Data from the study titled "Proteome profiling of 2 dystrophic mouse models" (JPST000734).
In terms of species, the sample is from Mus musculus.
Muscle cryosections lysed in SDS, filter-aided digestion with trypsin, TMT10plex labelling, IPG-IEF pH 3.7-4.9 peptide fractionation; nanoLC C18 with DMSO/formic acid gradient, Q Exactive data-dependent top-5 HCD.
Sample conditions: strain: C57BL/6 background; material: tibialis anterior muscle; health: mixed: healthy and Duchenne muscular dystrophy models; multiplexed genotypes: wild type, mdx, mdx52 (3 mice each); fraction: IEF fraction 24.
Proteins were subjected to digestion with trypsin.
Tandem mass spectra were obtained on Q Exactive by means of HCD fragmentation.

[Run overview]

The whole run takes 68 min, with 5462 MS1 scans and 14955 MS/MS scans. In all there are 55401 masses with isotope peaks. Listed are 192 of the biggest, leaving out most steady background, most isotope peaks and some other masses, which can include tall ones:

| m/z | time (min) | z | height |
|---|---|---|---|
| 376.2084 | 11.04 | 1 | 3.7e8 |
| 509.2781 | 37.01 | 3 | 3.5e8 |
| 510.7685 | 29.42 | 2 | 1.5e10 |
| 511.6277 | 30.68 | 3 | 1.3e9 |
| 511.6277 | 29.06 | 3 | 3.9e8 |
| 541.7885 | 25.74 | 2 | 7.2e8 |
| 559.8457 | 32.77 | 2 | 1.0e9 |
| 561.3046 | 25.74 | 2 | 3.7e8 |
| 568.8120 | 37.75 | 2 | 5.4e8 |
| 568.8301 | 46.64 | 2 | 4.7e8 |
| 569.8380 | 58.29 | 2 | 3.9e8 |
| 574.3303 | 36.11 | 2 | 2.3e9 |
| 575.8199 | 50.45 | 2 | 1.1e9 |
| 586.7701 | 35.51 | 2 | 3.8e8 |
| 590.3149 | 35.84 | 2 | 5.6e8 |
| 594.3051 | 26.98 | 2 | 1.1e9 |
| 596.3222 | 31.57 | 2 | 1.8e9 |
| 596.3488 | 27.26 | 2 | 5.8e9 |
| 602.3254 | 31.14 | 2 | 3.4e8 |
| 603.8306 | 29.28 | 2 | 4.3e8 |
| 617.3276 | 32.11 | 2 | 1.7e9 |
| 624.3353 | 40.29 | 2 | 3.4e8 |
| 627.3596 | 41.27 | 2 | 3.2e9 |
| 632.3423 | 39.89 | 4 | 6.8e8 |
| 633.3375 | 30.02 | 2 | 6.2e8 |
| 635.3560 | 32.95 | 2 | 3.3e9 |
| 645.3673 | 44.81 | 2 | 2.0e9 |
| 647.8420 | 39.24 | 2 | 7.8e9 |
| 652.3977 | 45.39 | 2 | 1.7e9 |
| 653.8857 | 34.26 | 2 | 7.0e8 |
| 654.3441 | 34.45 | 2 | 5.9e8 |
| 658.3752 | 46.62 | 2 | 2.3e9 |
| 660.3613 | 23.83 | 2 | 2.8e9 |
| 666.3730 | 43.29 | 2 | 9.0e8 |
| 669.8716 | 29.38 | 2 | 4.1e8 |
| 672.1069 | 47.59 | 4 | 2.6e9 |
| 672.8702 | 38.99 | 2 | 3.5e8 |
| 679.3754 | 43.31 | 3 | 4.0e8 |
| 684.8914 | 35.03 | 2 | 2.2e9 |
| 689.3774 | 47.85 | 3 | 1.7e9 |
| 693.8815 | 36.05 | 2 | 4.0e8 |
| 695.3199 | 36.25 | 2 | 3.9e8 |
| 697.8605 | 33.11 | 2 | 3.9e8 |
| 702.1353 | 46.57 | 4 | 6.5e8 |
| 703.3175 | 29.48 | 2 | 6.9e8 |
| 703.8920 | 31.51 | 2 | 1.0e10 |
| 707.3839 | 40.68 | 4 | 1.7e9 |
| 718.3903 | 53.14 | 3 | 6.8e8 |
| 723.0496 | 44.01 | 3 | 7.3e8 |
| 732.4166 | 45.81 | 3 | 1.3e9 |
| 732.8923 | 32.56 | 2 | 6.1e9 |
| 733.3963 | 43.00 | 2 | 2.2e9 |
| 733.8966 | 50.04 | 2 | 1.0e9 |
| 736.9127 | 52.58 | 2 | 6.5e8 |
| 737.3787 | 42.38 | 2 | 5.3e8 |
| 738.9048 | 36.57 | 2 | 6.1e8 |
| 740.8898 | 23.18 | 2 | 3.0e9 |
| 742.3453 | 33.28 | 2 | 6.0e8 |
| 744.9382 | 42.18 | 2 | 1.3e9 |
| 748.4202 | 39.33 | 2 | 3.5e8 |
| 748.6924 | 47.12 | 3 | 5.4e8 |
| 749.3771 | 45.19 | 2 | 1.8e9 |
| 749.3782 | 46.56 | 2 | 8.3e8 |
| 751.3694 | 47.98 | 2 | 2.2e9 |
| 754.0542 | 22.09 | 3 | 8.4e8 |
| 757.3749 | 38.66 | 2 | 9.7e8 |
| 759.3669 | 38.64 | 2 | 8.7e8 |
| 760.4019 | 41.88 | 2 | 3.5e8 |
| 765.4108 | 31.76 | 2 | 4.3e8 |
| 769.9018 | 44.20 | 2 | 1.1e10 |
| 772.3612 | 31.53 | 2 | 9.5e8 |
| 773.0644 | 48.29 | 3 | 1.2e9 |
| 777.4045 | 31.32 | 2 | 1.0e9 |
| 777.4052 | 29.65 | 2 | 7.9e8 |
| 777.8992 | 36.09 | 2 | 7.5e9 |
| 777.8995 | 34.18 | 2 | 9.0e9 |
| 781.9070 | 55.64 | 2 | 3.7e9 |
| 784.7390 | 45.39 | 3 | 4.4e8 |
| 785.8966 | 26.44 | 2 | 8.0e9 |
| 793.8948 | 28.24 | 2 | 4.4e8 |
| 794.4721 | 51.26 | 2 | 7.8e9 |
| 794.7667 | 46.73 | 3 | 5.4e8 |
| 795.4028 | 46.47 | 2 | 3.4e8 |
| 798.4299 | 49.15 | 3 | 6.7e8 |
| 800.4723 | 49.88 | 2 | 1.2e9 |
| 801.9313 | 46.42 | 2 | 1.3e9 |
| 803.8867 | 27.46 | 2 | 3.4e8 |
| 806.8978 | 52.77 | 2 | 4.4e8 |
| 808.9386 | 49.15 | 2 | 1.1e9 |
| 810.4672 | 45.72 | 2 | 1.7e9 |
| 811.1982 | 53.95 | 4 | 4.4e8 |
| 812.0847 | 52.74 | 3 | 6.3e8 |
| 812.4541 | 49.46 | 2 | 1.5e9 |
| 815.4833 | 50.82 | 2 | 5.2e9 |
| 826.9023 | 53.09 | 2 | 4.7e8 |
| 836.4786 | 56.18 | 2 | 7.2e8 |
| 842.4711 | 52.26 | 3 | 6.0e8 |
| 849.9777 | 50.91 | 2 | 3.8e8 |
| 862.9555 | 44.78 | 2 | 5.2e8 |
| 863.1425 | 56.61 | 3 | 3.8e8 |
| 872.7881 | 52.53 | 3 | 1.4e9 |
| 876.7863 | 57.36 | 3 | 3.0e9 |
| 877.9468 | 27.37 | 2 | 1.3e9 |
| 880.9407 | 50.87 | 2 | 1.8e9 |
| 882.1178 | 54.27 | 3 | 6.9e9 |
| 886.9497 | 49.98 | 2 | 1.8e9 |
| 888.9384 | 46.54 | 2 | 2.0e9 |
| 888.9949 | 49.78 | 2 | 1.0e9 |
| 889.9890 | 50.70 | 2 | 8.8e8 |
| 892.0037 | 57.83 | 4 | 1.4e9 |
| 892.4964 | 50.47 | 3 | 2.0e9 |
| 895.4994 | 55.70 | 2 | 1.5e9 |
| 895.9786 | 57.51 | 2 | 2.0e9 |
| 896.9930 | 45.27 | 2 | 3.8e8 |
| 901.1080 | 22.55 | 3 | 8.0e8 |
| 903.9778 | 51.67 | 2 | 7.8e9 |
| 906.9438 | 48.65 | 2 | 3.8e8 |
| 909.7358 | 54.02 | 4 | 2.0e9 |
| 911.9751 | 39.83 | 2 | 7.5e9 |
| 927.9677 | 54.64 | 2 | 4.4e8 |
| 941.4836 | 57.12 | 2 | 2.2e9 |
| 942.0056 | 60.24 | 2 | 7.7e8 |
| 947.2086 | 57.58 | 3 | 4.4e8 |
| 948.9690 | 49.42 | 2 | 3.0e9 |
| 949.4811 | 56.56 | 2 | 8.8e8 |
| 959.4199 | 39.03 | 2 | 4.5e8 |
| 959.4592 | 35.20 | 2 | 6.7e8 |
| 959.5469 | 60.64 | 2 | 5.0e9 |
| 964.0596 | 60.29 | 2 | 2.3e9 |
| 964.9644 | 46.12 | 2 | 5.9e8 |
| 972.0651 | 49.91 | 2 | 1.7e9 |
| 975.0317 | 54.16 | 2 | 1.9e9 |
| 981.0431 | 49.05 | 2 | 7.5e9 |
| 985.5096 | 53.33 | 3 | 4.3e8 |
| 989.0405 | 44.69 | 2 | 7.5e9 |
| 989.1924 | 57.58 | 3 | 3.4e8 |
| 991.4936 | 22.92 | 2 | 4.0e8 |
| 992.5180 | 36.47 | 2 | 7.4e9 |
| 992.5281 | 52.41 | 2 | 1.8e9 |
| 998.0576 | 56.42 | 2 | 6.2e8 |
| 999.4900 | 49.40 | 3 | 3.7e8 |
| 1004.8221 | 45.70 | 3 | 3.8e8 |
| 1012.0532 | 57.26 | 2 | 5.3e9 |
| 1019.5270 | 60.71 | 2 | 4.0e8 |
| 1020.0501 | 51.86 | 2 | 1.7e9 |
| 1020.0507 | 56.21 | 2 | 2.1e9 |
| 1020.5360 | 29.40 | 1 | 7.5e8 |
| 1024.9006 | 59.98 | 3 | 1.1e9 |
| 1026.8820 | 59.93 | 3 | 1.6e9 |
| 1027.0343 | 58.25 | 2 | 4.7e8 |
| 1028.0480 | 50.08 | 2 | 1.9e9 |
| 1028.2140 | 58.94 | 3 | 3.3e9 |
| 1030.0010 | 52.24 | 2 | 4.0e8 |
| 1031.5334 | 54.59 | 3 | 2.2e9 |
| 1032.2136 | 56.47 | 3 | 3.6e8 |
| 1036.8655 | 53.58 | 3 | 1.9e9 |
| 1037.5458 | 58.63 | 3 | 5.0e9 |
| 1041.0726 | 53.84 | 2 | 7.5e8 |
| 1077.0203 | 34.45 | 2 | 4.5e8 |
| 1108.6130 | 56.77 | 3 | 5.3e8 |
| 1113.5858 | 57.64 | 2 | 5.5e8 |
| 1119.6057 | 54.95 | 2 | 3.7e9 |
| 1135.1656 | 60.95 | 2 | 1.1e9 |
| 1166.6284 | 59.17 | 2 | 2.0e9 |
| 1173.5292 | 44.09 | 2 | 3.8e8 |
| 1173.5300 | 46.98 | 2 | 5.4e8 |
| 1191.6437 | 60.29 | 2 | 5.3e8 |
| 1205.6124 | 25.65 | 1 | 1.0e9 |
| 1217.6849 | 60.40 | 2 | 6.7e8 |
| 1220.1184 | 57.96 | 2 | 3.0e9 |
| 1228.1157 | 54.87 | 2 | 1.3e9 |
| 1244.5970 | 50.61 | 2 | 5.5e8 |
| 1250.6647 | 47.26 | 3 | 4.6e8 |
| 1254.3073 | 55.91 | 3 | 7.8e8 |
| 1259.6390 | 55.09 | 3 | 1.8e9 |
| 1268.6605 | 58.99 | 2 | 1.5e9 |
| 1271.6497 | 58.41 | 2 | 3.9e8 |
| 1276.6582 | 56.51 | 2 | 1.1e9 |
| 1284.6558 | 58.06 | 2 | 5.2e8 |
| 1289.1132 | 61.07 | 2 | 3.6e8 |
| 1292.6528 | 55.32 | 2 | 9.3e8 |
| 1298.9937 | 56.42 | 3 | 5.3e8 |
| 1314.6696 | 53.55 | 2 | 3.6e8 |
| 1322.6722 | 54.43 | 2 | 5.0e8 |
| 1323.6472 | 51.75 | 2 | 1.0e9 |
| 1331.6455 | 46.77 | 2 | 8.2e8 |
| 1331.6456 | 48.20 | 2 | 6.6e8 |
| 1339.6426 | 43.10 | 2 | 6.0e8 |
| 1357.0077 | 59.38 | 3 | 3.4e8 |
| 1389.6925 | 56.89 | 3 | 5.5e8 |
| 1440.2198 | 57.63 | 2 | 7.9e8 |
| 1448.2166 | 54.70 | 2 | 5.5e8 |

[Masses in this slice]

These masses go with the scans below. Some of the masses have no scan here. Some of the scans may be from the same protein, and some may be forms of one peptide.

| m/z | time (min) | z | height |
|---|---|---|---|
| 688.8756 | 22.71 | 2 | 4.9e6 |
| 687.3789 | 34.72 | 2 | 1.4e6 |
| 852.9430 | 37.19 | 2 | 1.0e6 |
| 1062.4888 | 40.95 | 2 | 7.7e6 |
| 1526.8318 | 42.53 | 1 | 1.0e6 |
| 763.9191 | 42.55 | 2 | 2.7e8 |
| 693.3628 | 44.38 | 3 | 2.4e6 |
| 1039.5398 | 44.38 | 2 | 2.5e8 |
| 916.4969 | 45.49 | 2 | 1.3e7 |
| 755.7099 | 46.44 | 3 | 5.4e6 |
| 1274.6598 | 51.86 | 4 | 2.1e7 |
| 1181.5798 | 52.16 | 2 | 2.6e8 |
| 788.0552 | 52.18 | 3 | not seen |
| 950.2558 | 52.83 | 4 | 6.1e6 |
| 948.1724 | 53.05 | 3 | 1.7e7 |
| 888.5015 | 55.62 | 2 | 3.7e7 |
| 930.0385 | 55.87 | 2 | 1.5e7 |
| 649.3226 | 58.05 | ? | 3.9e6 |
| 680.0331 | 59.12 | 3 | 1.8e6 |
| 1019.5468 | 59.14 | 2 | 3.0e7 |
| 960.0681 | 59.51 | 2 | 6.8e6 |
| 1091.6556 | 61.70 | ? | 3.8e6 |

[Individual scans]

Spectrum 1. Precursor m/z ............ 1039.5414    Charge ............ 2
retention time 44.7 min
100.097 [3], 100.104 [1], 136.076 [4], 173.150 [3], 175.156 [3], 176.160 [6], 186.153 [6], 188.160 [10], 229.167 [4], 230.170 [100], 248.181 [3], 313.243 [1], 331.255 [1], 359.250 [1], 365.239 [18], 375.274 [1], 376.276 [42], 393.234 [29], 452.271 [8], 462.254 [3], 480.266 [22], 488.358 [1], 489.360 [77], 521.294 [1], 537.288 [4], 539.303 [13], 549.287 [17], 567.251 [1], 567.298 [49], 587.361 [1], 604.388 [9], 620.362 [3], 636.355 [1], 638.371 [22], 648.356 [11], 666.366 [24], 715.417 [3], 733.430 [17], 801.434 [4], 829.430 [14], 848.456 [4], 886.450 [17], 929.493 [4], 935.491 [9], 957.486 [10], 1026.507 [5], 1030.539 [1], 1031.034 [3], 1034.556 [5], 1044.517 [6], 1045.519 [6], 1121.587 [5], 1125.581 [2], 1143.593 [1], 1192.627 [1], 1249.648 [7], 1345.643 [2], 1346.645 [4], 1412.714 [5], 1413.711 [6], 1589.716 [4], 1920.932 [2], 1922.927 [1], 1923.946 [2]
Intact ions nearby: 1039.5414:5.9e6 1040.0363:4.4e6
Assignments: 376.276 (y1), 489.360 (y2), 604.388 (y3), 733.430 (y4), 848.456 (y5), 935.491 (y6), 1034.556 (y7), 1121.587 (y8), 1192.627 (y9), 1249.648 (y10), 1412.714 (y11), 393.234 (b1), 480.266 (b2), 567.298 (b3), 666.366 (b4), 829.430 (b5), 886.450 (b6), 957.486 (b7), 1044.517 (b8), 1143.593 (b9), 1345.643 (b11), 1589.716 (b13), 359.250 (y1-NH3), 587.361 (y3-NH3), 715.417 (y4-H2O), 462.254 (b2-H2O), 549.287 (b3-H2O), 648.356 (b4-H2O), 1026.507 (b8-H2O), 1125.581 (b9-H2O), 365.239 (a1), 452.271 (a2), 539.303 (a3), 638.371 (a4), 801.434 (a5), 929.493 (a7), 1030.539 (precursor-H2O^2+), 1031.034 (precursor-NH3^2+), 136.076 (imm Y), 230.170 (cleaved tag), 1045.519 (b8 M+1), 1413.711 (y11 M+1)
ID: (tmt)-YSSVYGASVSDEDLK(tmt) [secure]
Protein: MICOS complex subunit Mic19 (Chchd3, Q9CRB9)

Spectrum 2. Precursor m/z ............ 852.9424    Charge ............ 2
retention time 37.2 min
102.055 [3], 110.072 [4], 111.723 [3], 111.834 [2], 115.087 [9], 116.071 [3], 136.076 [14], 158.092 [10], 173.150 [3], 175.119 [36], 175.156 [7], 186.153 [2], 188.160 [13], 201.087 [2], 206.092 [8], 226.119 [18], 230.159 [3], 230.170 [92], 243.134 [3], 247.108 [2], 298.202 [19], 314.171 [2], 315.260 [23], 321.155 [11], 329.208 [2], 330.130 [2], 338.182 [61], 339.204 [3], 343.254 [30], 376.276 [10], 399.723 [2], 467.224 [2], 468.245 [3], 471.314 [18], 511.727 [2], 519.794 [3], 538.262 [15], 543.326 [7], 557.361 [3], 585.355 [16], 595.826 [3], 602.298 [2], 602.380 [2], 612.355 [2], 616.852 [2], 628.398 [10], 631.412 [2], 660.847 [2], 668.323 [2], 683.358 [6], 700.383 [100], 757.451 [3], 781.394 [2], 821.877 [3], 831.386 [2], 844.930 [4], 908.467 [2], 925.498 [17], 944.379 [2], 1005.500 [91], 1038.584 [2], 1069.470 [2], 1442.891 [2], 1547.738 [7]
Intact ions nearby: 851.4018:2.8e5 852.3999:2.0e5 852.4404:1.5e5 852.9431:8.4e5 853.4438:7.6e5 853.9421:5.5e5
Assignments: 175.119 (y1), 338.182 (y2), 467.224 (y3), 538.262 (y4), 1005.500 (y8), 343.254 (b1), 471.314 (b2), 585.355 (b3), 700.383 (b4), 925.498 (b6), 1038.584 (b7), 158.092 (y1-NH3), 321.155 (y2-NH3), 683.358 (b4-NH3), 908.467 (b6-NH3), 315.260 (a1), 557.361 (a3), 201.087 (int EA), 226.119 (int PQ), 243.134 (int LE), 314.171 (int LEA), 330.130 (int EAE), 339.204 (int PQL), 468.245 (int PQLE), 668.323 (int PQLEAE), 102.055 (imm E), 136.076 (imm Y), 230.170 (cleaved tag)
ID: (tmt)-LQNDPQLEAEYR [secure]
Protein: Periplakin (Ppl, Q9R269)

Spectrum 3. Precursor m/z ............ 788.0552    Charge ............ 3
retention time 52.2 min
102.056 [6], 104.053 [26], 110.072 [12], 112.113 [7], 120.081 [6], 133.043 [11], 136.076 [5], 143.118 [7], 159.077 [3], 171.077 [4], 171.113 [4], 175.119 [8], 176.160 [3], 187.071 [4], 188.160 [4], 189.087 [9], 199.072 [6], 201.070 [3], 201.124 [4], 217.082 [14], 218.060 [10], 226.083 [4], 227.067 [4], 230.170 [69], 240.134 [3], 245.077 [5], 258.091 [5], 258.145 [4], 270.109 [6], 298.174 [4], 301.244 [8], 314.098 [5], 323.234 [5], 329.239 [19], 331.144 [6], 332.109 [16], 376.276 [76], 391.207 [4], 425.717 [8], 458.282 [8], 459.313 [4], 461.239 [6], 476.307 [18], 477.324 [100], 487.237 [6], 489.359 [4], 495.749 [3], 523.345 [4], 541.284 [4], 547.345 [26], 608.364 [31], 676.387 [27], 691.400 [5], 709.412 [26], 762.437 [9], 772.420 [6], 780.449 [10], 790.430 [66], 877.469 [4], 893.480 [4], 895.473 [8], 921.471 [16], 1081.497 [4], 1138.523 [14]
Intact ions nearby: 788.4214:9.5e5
Assignments: 376.276 (y1), 477.324 (y2), 608.364 (y3), 709.412 (y4), 780.449 (y5), 895.473 (y6), 329.239 (b1), 476.307 (b2), 547.345 (b3), 676.387 (b4), 790.430 (b5), 921.471 (b6), 1081.497 (b7), 1138.523 (b8), 459.313 (y2-H2O), 691.400 (y4-H2O), 762.437 (y5-H2O), 877.469 (y6-H2O), 772.420 (b5-H2O), 301.244 (a1), 893.480 (a6), 143.118 (int GL-CO), 159.077 (int DA-CO), 171.113 (int GL), 187.071 (int DA), 189.087 (int SE-CO), 199.072 (int SE-H2O), 201.124 (int LS), 217.082 (int SE), 218.060 (int C(cam)G), 227.067 (int ED-H2O), 240.134 (int GLS-H2O), 245.077 (int ED), 258.145 (int GLS), 314.098 (int SED-H2O), 331.144 (int C(cam)GL), 332.109 (int SED), 102.056 (imm E), 104.053 (imm M), 120.081 (imm F), 133.043 (imm C(cam)), 230.170 (cleaved tag)
ID: (tmt)-VFAENMC(cam)GLSEDATMTK(tmt) [secure]
Protein: Myosin-binding protein C, slow-type (Mybpc1, A0A571BEN1)

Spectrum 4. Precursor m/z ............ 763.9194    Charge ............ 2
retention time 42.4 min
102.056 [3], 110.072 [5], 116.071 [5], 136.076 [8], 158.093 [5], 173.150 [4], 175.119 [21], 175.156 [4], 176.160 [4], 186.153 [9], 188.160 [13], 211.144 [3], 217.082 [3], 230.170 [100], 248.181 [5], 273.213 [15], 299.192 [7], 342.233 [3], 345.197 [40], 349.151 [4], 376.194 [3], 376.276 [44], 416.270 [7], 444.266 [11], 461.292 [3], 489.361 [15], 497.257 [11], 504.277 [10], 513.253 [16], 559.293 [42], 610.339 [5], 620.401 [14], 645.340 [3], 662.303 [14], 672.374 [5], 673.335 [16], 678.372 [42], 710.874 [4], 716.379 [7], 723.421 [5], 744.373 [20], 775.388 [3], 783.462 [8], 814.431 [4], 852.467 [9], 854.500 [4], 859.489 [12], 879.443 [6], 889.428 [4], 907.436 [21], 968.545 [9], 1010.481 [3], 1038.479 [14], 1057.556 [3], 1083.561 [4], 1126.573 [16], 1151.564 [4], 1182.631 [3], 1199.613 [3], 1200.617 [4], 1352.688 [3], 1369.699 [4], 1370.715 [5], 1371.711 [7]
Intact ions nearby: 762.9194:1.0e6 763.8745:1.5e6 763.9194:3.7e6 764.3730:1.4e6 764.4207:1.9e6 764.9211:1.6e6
Assignments: 376.276 (y1), 489.361 (y2), 620.401 (y3), 783.462 (y4), 854.500 (y5), 968.545 (y6), 1083.561 (y7), 1182.631 (y8), 345.197 (b1), 444.266 (b2), 559.293 (b3), 673.335 (b4), 744.373 (b5), 907.436 (b6), 1038.479 (b7), 1151.564 (b8), 889.428 (b6-H2O), 416.270 (a2), 645.340 (a4), 716.379 (a5), 879.443 (a6), 1010.481 (a7), 349.151 (int NAY), 136.076 (imm Y), 230.170 (cleaved tag)
ID: (tmt)-DVDNAYMIK(tmt) [secure]
Protein: Keratin, type II cytoskeletal 2 epidermal (KRT2, P35908, Homo sapiens) (or a close relative), a common contaminant

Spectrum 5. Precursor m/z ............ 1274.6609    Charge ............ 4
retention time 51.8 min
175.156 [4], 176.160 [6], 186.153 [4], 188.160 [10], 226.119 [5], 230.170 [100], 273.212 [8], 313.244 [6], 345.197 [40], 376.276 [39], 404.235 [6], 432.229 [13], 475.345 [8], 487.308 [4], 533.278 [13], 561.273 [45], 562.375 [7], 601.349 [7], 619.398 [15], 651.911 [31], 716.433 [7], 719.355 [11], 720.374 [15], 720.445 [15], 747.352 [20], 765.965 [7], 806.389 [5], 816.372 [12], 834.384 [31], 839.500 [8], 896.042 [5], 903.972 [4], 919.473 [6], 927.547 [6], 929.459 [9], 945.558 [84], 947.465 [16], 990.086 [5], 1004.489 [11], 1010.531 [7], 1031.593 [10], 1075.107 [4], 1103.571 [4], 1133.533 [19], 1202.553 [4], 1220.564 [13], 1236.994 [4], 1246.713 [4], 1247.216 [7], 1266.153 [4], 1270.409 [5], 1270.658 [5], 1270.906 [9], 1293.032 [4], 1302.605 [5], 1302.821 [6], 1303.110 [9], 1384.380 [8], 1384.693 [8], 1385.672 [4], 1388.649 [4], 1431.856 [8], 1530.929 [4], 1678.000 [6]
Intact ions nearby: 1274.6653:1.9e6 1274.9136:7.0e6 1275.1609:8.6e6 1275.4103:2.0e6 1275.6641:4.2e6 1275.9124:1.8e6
Assignments: 376.276 (y1), 475.345 (y2), 562.375 (y3), 619.398 (y4), 720.445 (y5), 945.558 (y7), 1302.821 (y8), 651.911 (y8^2+), 1431.856 (y9), 716.433 (y9^2+), 1530.929 (y10), 765.965 (y10^2+), 1678.000 (y11), 839.500 (y11^2+), 896.042 (y12^2+), 990.086 (y14^2+), 1246.713 (y19^2+), 1031.593 (y22^3+), 345.197 (b1), 432.229 (b2), 561.273 (b3), 747.352 (b4), 834.384 (b5), 947.465 (b6), 1004.489 (b7), 1133.533 (b8), 1220.564 (b9), 1388.649 (b11), 1302.605 (b20^2+), 927.547 (y7-H2O), 816.372 (b5-H2O), 929.459 (b6-H2O), 1202.553 (b9-H2O), 404.235 (a2), 533.278 (a3), 719.355 (a4), 806.389 (a5), 919.473 (a6), 1270.409 (precursor-NH3^4+), 226.119 (int PQ), 487.308 (int EK(tmt)), 601.349 (int QDK(tmt)), 230.170 (cleaved tag), 1247.216 (y19^2+ M+1), 1270.658 (precursor-NH3^4+ M+1), 1270.906 (precursor-NH3^4+ M+2), 1303.110 (b20^2+ M+1)
ID: (tmt)-DSEWSLGESPAGGEEQDK(tmt)QN(deam)ANSQLSTLFVEK(tmt)PQTGSVK(tmt) [uncertain]; else (tmt)-DSEWSLGESPAGGEEQ(deam)DK(tmt)QNANSQLSTLFVEK(tmt)PQTGSVK(tmt) [outside chance]; else (tmt)-DSEWSLGESPAGGEEQDK(tmt)Q(deam)NANSQLSTLFVEK(tmt)PQTGSVK(tmt) [outside chance]
Same sequence; the site is what is uncertain.
Protein: a variant or close relative of Myosin-binding protein C, slow-type (Mybpc1, A0A571BEN1), if the peptide is right

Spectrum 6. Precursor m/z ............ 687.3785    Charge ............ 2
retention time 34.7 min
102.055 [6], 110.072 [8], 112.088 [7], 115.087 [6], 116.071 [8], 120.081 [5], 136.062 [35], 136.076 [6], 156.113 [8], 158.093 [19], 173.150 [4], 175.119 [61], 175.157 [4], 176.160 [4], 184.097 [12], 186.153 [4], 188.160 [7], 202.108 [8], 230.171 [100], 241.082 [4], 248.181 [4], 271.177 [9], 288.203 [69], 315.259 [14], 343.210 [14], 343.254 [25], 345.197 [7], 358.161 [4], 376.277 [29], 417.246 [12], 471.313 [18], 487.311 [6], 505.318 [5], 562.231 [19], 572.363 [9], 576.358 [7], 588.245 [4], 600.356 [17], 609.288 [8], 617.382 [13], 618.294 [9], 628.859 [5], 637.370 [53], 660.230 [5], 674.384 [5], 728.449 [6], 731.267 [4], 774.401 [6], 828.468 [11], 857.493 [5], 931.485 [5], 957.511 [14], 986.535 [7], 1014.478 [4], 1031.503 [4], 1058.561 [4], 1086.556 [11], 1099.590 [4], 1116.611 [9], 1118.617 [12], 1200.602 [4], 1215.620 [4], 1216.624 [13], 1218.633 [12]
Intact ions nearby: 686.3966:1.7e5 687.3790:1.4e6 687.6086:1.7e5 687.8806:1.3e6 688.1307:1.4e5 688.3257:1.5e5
Assignments: 175.119 (y1), 288.203 (y2), 417.246 (y3), 774.401 (y5), 1031.503 (y7), 343.254 (b1), 471.313 (b2), 600.356 (b3), 828.468 (b4), 957.511 (b5), 1086.556 (b6), 158.093 (y1-NH3), 271.177 (y2-NH3), 1014.478 (y7-NH3), 315.259 (a1), 572.363 (a3), 1058.561 (a6), 102.055 (imm E), 112.088 (imm R-NH3), 230.171 (cleaved tag)
ID: (tmt)-LQEK(succ)EELR [probable]
Protein: Lamin-B1 (Lmnb1, P14733) (or a close relative)

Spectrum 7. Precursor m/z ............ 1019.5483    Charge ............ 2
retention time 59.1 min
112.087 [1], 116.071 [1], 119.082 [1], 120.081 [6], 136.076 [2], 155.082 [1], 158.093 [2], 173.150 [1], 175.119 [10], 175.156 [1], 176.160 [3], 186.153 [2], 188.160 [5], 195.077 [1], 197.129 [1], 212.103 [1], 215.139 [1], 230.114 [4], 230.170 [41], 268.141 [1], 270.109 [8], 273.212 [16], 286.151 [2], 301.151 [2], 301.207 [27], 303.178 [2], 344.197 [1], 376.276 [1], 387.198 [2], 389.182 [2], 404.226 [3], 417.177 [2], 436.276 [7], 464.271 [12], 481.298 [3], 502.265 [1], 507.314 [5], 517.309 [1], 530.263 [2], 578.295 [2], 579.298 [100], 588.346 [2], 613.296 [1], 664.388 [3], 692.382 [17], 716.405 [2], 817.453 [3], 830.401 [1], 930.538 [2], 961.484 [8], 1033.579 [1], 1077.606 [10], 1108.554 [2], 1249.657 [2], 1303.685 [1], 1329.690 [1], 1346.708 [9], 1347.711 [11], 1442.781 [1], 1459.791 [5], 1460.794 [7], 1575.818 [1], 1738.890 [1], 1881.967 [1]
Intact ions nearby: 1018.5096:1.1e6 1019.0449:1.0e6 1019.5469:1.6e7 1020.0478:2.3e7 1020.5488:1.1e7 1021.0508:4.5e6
Assignments: 175.119 (y1), 303.178 (y2), 404.226 (y3), 517.309 (y4), 588.346 (y5), 716.405 (y6), 817.453 (y7), 930.538 (y8), 1077.606 (y9), 1249.657 (y11), 1346.708 (y12), 1459.791 (y13), 301.207 (b1), 464.271 (b2), 579.298 (b3), 692.382 (b4), 961.484 (b7), 1108.554 (b8), 158.093 (y1-NH3), 286.151 (y2-NH3), 387.198 (y3-NH3), 1329.690 (y12-NH3), 273.212 (a1), 436.276 (a2), 664.388 (a4), 155.082 (int PG), 197.129 (int LT-H2O), 212.103 (int TQ-H2O), 215.139 (int LT), 230.114 (int TQ), 270.109 (int PGD), 301.151 (int TQA), 417.177 (int PGDF), 530.263 (int PGDFL), 112.087 (imm R-NH3), 120.081 (imm F), 136.076 (imm Y), 230.170 (cleaved tag), 1347.711 (y12 M+1), 1460.794 (y13 M+1)
ID: (tmt)-AYDLPGDFLTQALTQR [secure]
Protein: E3 UFM1-protein ligase 1 (Ufl1, Q8CCJ3)

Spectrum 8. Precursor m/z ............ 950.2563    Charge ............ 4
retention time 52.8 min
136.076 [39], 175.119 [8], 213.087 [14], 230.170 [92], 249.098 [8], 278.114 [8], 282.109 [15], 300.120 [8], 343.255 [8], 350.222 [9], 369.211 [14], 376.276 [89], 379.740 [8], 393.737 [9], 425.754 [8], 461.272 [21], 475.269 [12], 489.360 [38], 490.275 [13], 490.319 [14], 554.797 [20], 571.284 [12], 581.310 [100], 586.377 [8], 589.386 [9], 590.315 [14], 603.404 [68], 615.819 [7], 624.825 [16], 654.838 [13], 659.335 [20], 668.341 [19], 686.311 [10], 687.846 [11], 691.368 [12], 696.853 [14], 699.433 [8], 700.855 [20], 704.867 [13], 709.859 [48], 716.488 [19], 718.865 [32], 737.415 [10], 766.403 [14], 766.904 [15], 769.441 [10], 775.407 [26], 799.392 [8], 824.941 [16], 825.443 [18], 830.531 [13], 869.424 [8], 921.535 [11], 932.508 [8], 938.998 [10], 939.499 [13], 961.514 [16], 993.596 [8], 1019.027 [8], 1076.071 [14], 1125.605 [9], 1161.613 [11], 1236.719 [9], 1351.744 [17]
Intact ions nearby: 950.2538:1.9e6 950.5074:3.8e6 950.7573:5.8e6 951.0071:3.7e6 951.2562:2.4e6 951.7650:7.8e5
Assignments: 376.276 (y1), 489.360 (y2), 603.404 (y3), 716.488 (y4), 830.531 (y5), 993.596 (y6), 1236.719 (y9), 1351.744 (y10), 961.514 (y15^2+), 1019.027 (y16^2+), 343.255 (b1), 699.433 (b4), 350.222 (b4^2+), 393.737 (b5^2+), 475.269 (b6^2+), 1161.613 (b8), 581.310 (b8^2+), 624.825 (b9^2+), 668.341 (b10^2+), 718.865 (b11^2+), 775.407 (b12^2+), 824.941 (b13^2+), 938.998 (b15^2+), 586.377 (y3-NH3), 769.441 (b5-NH3), 932.508 (b6-NH3), 615.819 (b9-H2O^2+), 659.335 (b10-H2O^2+), 709.859 (b11-H2O^2+), 766.403 (b12-H2O^2+), 213.087 (int PD), 278.114 (int YN), 282.109 (int PDS-H2O), 300.120 (int PDS), 136.076 (imm Y), 230.170 (cleaved tag), 766.904 (b12-H2O^2+ M+1), 825.443 (b13^2+ M+1), 939.499 (b15^2+ M+1)
ID: (tmt)-IRAESYPDSSTLVIDVAERDDSGVYNINLK(tmt) [secure]
Protein: Myosin-binding protein C, slow-type (Mybpc1, A0A571BEN1)

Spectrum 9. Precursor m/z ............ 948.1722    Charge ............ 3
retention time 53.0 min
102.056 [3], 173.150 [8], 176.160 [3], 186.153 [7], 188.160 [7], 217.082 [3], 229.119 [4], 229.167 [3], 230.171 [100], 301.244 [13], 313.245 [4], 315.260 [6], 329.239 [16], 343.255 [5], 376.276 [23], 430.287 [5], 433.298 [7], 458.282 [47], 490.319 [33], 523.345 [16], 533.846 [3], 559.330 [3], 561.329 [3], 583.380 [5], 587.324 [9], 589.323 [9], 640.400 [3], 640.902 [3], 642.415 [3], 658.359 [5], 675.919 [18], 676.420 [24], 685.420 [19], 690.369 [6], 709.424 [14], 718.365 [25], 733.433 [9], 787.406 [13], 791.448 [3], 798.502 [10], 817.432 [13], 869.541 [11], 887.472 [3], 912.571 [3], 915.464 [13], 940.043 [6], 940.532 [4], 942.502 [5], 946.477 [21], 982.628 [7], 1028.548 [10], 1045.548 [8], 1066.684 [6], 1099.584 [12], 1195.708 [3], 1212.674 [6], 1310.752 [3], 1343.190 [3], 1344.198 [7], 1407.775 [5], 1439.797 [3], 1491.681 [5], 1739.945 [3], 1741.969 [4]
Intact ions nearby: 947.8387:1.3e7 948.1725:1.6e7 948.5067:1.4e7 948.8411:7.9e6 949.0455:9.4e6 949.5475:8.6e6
Assignments: 376.276 (y1), 523.345 (y2), 709.424 (y3), 1066.684 (y4), 533.846 (y4^2+), 583.380 (y5^2+), 640.400 (y6^2+), 675.919 (y7^2+), 733.433 (y8^2+), 329.239 (b1), 458.282 (b2), 589.323 (b3), 718.365 (b4), 817.432 (b5), 946.477 (b6), 1045.548 (b7), 1491.681 (b11), 301.244 (a1), 430.287 (a2), 561.329 (a3), 690.369 (a4), 642.415 (int ANVK(tmt)), 102.056 (imm E), 230.171 (cleaved tag), 640.902 (y6^2+ M+1), 676.420 (y7^2+ M+1)
ID: (tmt)-VEMEVEVSEDDANVK(tmt)WFK(tmt) selected as M+1 [secure]
Protein: Myosin-binding protein C, slow-type (Mybpc1, A0A571BEN1)

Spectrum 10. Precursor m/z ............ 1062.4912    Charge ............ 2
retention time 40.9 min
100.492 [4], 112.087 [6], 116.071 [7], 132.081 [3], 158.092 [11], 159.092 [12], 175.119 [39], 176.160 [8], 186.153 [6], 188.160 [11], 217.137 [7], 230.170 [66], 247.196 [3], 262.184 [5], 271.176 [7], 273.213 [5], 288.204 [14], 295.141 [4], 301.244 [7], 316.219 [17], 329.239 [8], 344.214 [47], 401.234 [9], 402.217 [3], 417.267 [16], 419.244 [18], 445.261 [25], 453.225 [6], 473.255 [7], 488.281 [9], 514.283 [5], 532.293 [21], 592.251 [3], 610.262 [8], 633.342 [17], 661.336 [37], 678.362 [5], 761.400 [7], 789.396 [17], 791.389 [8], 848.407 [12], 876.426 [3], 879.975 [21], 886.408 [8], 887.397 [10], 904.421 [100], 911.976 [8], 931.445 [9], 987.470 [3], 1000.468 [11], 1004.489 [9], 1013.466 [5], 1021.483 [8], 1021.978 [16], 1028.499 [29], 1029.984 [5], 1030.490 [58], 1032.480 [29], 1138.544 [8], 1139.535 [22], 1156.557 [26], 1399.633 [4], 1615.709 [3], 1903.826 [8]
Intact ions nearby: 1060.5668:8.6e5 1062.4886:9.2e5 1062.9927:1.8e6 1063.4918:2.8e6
Assignments: 175.119 (y1), 288.204 (y2), 419.244 (y3), 791.389 (y6), 848.407 (y7), 344.214 (b1), 445.261 (b2), 532.293 (b3), 661.336 (b4), 789.396 (b5), 904.421 (b6), 1032.480 (b7), 158.092 (y1-NH3), 271.176 (y2-NH3), 401.234 (y3-H2O), 402.217 (y3-NH3), 931.445 (y8-CH4SO), 1028.499 (y9-CH4SO), 1156.557 (y10-CH4SO), 1615.709 (y14-CH4SO), 514.283 (b3-H2O), 886.408 (b6-H2O), 887.397 (b6-NH3), 316.219 (a1), 417.267 (a2), 633.342 (a4), 761.400 (a5), 876.426 (a6), 1004.489 (a7), 1030.490 (precursor-CH4SO^2+), 112.087 (imm R-NH3), 159.092 (imm W), 230.170 (cleaved tag)
ID: (tmt)-NTSEQDQPM(ox)GGWEMIR [secure]
Protein: Lamin-B1 (Lmnb1, P14733)

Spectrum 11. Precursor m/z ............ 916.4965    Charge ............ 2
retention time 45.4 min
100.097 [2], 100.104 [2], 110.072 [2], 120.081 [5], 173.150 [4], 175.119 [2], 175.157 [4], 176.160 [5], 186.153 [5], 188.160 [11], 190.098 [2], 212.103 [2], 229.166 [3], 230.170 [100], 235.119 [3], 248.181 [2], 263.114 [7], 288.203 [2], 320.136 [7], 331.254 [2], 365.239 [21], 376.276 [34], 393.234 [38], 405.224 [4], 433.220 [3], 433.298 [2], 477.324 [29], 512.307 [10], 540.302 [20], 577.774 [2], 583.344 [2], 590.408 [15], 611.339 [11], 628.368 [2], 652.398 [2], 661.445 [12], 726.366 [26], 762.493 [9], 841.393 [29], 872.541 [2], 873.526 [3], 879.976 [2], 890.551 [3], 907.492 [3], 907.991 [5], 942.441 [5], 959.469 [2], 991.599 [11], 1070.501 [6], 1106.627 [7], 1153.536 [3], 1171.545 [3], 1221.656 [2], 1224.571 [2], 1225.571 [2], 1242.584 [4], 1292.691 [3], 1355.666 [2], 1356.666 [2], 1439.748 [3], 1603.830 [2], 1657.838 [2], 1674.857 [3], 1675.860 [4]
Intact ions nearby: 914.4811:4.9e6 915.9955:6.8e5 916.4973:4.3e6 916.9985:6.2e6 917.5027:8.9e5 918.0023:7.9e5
Assignments: 376.276 (y1), 477.324 (y2), 590.408 (y3), 661.445 (y4), 762.493 (y5), 890.551 (y6), 991.599 (y7), 1106.627 (y8), 1221.656 (y9), 1292.691 (y10), 1439.748 (y11), 393.234 (b1), 540.302 (b2), 611.339 (b3), 726.366 (b4), 841.393 (b5), 942.441 (b6), 1070.501 (b7), 1171.545 (b8), 1242.584 (b9), 1355.666 (b10), 872.541 (y6-H2O), 873.526 (y6-NH3), 1153.536 (b8-H2O), 1224.571 (b9-H2O), 365.239 (a1), 512.307 (a2), 583.344 (a3), 907.492 (precursor-H2O^2+), 907.991 (precursor-NH3^2+), 120.081 (imm F), 230.170 (cleaved tag), 1225.571 (b9-H2O M+1), 1356.666 (b10 M+1)
ID: (tmt)-YFADDTQTALTK(tmt) [secure]
Protein: E3 UFM1-protein ligase 1 (Ufl1, Q8CCJ3)

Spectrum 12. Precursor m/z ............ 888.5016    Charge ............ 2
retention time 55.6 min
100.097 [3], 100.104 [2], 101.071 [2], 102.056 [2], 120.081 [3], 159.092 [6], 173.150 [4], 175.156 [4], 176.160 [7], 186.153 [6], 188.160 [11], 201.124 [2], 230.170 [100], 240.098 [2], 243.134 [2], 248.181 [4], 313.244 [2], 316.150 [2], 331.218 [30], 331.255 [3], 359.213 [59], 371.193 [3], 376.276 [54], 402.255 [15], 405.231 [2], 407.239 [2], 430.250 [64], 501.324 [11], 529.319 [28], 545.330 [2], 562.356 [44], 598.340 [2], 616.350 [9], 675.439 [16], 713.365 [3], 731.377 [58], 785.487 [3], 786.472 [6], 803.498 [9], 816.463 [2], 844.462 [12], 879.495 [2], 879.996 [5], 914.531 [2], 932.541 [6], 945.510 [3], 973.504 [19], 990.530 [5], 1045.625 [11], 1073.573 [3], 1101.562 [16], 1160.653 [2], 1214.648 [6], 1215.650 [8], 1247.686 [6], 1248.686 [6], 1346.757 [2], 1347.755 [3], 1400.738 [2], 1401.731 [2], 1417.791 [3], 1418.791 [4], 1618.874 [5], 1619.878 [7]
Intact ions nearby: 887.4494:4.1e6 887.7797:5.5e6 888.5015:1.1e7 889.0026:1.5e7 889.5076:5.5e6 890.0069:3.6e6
Assignments: 376.276 (y1), 562.356 (y2), 675.439 (y3), 803.498 (y4), 932.541 (y5), 1045.625 (y6), 1160.653 (y7), 1247.686 (y8), 1346.757 (y9), 1417.791 (y10), 359.213 (b1), 430.250 (b2), 529.319 (b3), 616.350 (b4), 731.377 (b5), 844.462 (b6), 973.504 (b7), 1101.562 (b8), 1214.648 (b9), 1400.738 (b10), 545.330 (y2-NH3), 785.487 (y4-H2O), 786.472 (y4-NH3), 914.531 (y5-H2O), 598.340 (b4-H2O), 713.365 (b5-H2O), 331.218 (a1), 402.255 (a2), 501.324 (a3), 816.463 (a6), 945.510 (a7), 1073.573 (a8), 879.495 (precursor-H2O^2+), 879.996 (precursor-NH3^2+), 243.134 (int LE), 316.150 (int SDL), 371.193 (int LEQ), 101.071 (imm Q), 102.056 (imm E), 159.092 (imm W), 230.170 (cleaved tag), 1215.650 (b9 M+1), 1248.686 (y8 M+1), 1347.755 (y9 M+1), 1401.731 (b10 M+1), 1418.791 (y10 M+1)
ID: (tmt)-EAVSDLEQLWK(tmt) [secure]
Protein: Signal recognition particle subunit SRP72 (Srp72, F8VQC1)

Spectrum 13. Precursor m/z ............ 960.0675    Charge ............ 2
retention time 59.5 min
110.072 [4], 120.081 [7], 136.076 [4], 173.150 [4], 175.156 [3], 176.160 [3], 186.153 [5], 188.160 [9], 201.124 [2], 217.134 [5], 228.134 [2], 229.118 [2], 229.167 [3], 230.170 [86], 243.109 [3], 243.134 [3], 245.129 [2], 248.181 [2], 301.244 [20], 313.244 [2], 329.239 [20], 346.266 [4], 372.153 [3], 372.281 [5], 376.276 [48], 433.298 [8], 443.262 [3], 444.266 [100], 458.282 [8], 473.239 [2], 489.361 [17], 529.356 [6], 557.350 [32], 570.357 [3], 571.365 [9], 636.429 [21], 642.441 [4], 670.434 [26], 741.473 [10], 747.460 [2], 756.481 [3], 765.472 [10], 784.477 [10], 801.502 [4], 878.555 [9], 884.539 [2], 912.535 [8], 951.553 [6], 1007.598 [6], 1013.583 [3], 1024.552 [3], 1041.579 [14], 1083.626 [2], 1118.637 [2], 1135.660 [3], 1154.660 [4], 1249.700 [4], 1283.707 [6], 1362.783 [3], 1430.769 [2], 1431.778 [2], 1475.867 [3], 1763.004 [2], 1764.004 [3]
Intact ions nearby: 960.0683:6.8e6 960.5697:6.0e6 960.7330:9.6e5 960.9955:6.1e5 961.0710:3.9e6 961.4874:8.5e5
Assignments: 376.276 (y1), 489.361 (y2), 636.429 (y3), 765.472 (y4), 878.555 (y5), 1007.598 (y6), 1135.660 (y7), 1249.700 (y8), 1362.783 (y9), 1475.867 (y10), 329.239 (b1), 444.266 (b2), 557.350 (b3), 670.434 (b4), 784.477 (b5), 912.535 (b6), 1041.579 (b7), 1154.660 (b8), 1283.707 (b9), 1430.769 (b10), 747.460 (y4-H2O), 1118.637 (y7-NH3), 1024.552 (b7-NH3), 301.244 (a1), 529.356 (a3), 642.441 (a4), 756.481 (a5), 884.539 (a6), 1013.583 (a7), 951.553 (precursor-NH3^2+), 201.124 (int DL-CO), 228.134 (int LN), 229.118 (int DL), 243.109 (int NQ), 243.134 (int EI), 372.153 (int NQE), 120.081 (imm F), 230.170 (cleaved tag), 1431.778 (b10 M+1)
ID: (tmt)-VDLLNQEIEFLK(tmt) [secure]
Protein: Keratin, type II cytoskeletal 2 epidermal (KRT2, P35908, Homo sapiens) (or a close relative), a common contaminant

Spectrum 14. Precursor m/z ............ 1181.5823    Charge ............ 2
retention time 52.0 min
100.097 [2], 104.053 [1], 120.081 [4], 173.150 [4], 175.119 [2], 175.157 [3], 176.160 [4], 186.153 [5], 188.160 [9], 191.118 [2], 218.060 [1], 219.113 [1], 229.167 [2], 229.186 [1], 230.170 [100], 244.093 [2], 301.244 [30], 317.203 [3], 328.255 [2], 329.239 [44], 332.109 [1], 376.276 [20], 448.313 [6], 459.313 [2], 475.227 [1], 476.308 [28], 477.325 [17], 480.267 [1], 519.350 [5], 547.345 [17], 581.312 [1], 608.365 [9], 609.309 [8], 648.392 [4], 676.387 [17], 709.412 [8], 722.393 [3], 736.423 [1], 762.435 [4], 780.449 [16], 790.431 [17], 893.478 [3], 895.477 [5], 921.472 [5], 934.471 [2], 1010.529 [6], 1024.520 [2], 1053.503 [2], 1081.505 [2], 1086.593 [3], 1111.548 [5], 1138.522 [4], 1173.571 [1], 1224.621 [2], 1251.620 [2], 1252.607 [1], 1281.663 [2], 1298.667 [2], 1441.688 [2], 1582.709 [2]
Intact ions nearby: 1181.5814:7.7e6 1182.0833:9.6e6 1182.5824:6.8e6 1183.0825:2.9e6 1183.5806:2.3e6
Same neutral mass as scan 3, at another charge and at about the same time. Shared peaks include that scan's b7, b8, y1, y2, y3, y4, y5 and y6.
Assignments: 376.276 (y1), 477.325 (y2), 608.365 (y3), 709.412 (y4), 780.449 (y5), 895.477 (y6), 1024.520 (y7), 1111.548 (y8), 1281.663 (y10), 1441.688 (y11), 329.239 (b1), 476.308 (b2), 547.345 (b3), 676.387 (b4), 790.431 (b5), 921.472 (b6), 1081.505 (b7), 1138.522 (b8), 1582.709 (b12), 459.313 (y2-H2O), 762.435 (y5-H2O), 301.244 (a1), 448.313 (a2), 519.350 (a3), 648.392 (a4), 893.478 (a6), 1053.503 (a7), 191.118 (int FA-CO), 218.060 (int C(cam)G), 219.113 (int FA), 244.093 (int EN), 332.109 (int SED), 104.053 (imm M), 120.081 (imm F), 230.170 (cleaved tag)
ID: (tmt)-VFAENMC(cam)GLSEDATMTK(tmt) [secure]
Protein: Myosin-binding protein C, slow-type (Mybpc1, A0A571BEN1)

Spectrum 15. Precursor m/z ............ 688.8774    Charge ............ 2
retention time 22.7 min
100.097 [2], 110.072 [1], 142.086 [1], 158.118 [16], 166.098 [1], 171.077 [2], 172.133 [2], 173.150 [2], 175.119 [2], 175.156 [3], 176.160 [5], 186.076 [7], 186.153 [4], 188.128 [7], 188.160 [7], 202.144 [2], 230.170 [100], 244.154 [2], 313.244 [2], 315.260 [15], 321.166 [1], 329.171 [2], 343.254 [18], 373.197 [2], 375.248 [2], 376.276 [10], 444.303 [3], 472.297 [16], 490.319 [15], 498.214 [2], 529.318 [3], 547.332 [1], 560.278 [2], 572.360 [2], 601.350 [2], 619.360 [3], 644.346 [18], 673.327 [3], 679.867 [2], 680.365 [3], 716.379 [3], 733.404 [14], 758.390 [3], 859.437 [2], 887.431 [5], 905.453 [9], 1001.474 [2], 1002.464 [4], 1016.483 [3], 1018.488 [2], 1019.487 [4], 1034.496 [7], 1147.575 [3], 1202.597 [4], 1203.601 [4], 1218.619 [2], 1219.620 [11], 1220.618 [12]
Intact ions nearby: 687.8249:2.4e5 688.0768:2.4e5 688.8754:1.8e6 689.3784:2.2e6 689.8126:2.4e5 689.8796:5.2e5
Assignments: 376.276 (y1), 490.319 (y2), 619.360 (y3), 733.404 (y4), 905.453 (y6), 1034.496 (y7), 343.254 (b1), 472.297 (b2), 529.318 (b3), 644.346 (b4), 758.390 (b5), 887.431 (b6), 1001.474 (b7), 601.350 (y3-H2O), 716.379 (y4-NH3), 1016.483 (y7-H2O), 315.260 (a1), 444.303 (a2), 859.437 (a6), 679.867 (precursor-H2O^2+), 680.365 (precursor-NH3^2+), 230.170 (cleaved tag)
ID: (tmt)-IEGDNENK(tmt) [secure]
Protein: RNA-binding protein FXR1 (Fxr1, Q61584)

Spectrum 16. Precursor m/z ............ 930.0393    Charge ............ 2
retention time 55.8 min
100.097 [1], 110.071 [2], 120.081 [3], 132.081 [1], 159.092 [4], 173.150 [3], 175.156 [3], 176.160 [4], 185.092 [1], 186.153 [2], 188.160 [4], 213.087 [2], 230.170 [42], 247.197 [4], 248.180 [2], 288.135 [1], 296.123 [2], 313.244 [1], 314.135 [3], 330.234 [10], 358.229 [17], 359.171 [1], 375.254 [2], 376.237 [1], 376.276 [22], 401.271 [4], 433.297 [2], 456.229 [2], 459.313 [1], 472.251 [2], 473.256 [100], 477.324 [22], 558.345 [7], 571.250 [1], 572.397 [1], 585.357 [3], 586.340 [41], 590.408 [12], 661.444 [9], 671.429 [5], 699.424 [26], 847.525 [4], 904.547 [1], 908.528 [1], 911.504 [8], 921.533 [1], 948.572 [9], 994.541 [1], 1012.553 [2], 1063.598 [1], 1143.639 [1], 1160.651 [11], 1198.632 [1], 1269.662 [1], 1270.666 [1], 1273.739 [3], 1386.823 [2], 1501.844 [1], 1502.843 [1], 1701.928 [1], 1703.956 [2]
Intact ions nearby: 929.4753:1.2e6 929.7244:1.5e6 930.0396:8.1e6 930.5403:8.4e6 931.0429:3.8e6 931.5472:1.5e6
Assignments: 376.276 (y1), 477.324 (y2), 590.408 (y3), 661.444 (y4), 847.525 (y5), 948.572 (y6), 1063.598 (y7), 1160.651 (y8), 1273.739 (y9), 1386.823 (y10), 1501.844 (y11), 358.229 (b1), 473.256 (b2), 586.340 (b3), 699.424 (b4), 911.504 (b6), 1012.553 (b7), 1198.632 (b8), 1269.662 (b9), 459.313 (y2-H2O), 572.397 (y3-H2O), 456.229 (b2-NH3), 994.541 (b7-H2O), 330.234 (a1), 558.345 (a3), 671.429 (a4), 921.533 (precursor-NH3^2+), 185.092 (int PD-CO), 213.087 (int PD), 288.135 (int TW), 296.123 (int PDT-H2O), 314.135 (int PDT), 359.171 (int TWA), 571.250 (int PDTWA), 159.092 (imm W), 230.170 (cleaved tag), 1270.666 (b9 M+1), 1502.843 (y11 M+1)
ID: (tmt)-QDILPDTWALTK(tmt) [secure]
Protein: Paxillin (Pxn, A0A1D5RMM8)

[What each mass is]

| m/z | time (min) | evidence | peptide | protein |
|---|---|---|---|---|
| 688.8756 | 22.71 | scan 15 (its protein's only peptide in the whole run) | (tmt)-IEGDNENK(tmt) | Fxr1 (rests on one peptide) |
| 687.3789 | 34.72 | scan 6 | (tmt)-LQEK(succ)EELR | Lmnb1 (or a close relative) |
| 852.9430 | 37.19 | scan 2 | (tmt)-LQNDPQLEAEYR | Ppl |
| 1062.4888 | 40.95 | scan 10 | (tmt)-NTSEQDQPM(ox)GGWEMIR | Lmnb1 |
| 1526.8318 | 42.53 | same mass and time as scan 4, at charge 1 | (tmt)-DVDNAYMIK(tmt) | KRT2 of Homo sapiens (or a close relative), a contaminant |
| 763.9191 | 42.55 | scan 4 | (tmt)-DVDNAYMIK(tmt) | KRT2 of Homo sapiens (or a close relative), a contaminant |
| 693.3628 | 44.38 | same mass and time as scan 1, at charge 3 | (tmt)-YSSVYGASVSDEDLK(tmt) | Chchd3 |
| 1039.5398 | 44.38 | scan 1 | (tmt)-YSSVYGASVSDEDLK(tmt) | Chchd3 |
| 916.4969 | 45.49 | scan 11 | (tmt)-YFADDTQTALTK(tmt) | Ufl1 |
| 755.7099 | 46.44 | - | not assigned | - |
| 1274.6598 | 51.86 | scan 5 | (tmt)-DSEWSLGESPAGGEEQDK(tmt)QN(deam)ANSQLSTLFVEK(tmt)PQTGSVK(tmt) (uncertain) | a variant or close relative of Mybpc1, if the peptide is right |
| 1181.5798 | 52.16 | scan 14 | (tmt)-VFAENMC(cam)GLSEDATMTK(tmt) | Mybpc1 |
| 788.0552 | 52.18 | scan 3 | (tmt)-VFAENMC(cam)GLSEDATMTK(tmt) | Mybpc1 |
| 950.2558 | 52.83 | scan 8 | (tmt)-IRAESYPDSSTLVIDVAERDDSGVYNINLK(tmt) | Mybpc1 |
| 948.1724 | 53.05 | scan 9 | (tmt)-VEMEVEVSEDDANVK(tmt)WFK(tmt) selected as M+1 | Mybpc1 |
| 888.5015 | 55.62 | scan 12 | (tmt)-EAVSDLEQLWK(tmt) | Srp72 |
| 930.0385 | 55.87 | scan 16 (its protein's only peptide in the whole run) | (tmt)-QDILPDTWALTK(tmt) | Pxn (rests on one peptide) |
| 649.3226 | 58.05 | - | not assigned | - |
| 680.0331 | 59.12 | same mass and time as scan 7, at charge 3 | (tmt)-AYDLPGDFLTQALTQR | Ufl1 |
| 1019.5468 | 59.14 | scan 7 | (tmt)-AYDLPGDFLTQALTQR | Ufl1 |
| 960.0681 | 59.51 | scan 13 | (tmt)-VDLLNQEIEFLK(tmt) | KRT2 of Homo sapiens (or a close relative), a contaminant |
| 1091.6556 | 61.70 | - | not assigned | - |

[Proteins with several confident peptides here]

- Scans 3, 8, 9 and 14: 3 peptides of Myosin-binding protein C, slow-type (Mybpc1, A0A571BEN1). These scans cover residues 346-363, 560-589 and 974-990 of its 1139 residues. Scan 5 may belong here too.
- Scans 4 and 13: 2 peptides of Keratin, type II cytoskeletal 2 epidermal (KRT2, P35908, Homo sapiens), a common contaminant. These scans cover residues 288-296 and 303-314 of its 639 residues.
- Scans 6 and 10: 2 peptides of Lamin-B1 (Lmnb1, P14733). These scans cover residues 31-38 and 459-474 of its 588 residues. 1 of the peptides could also come from a close relative.
- Scans 7 and 11: 2 peptides of E3 UFM1-protein ligase 1 (Ufl1, Q8CCJ3). These scans cover residues 145-160 and 559-570 of its 793 residues.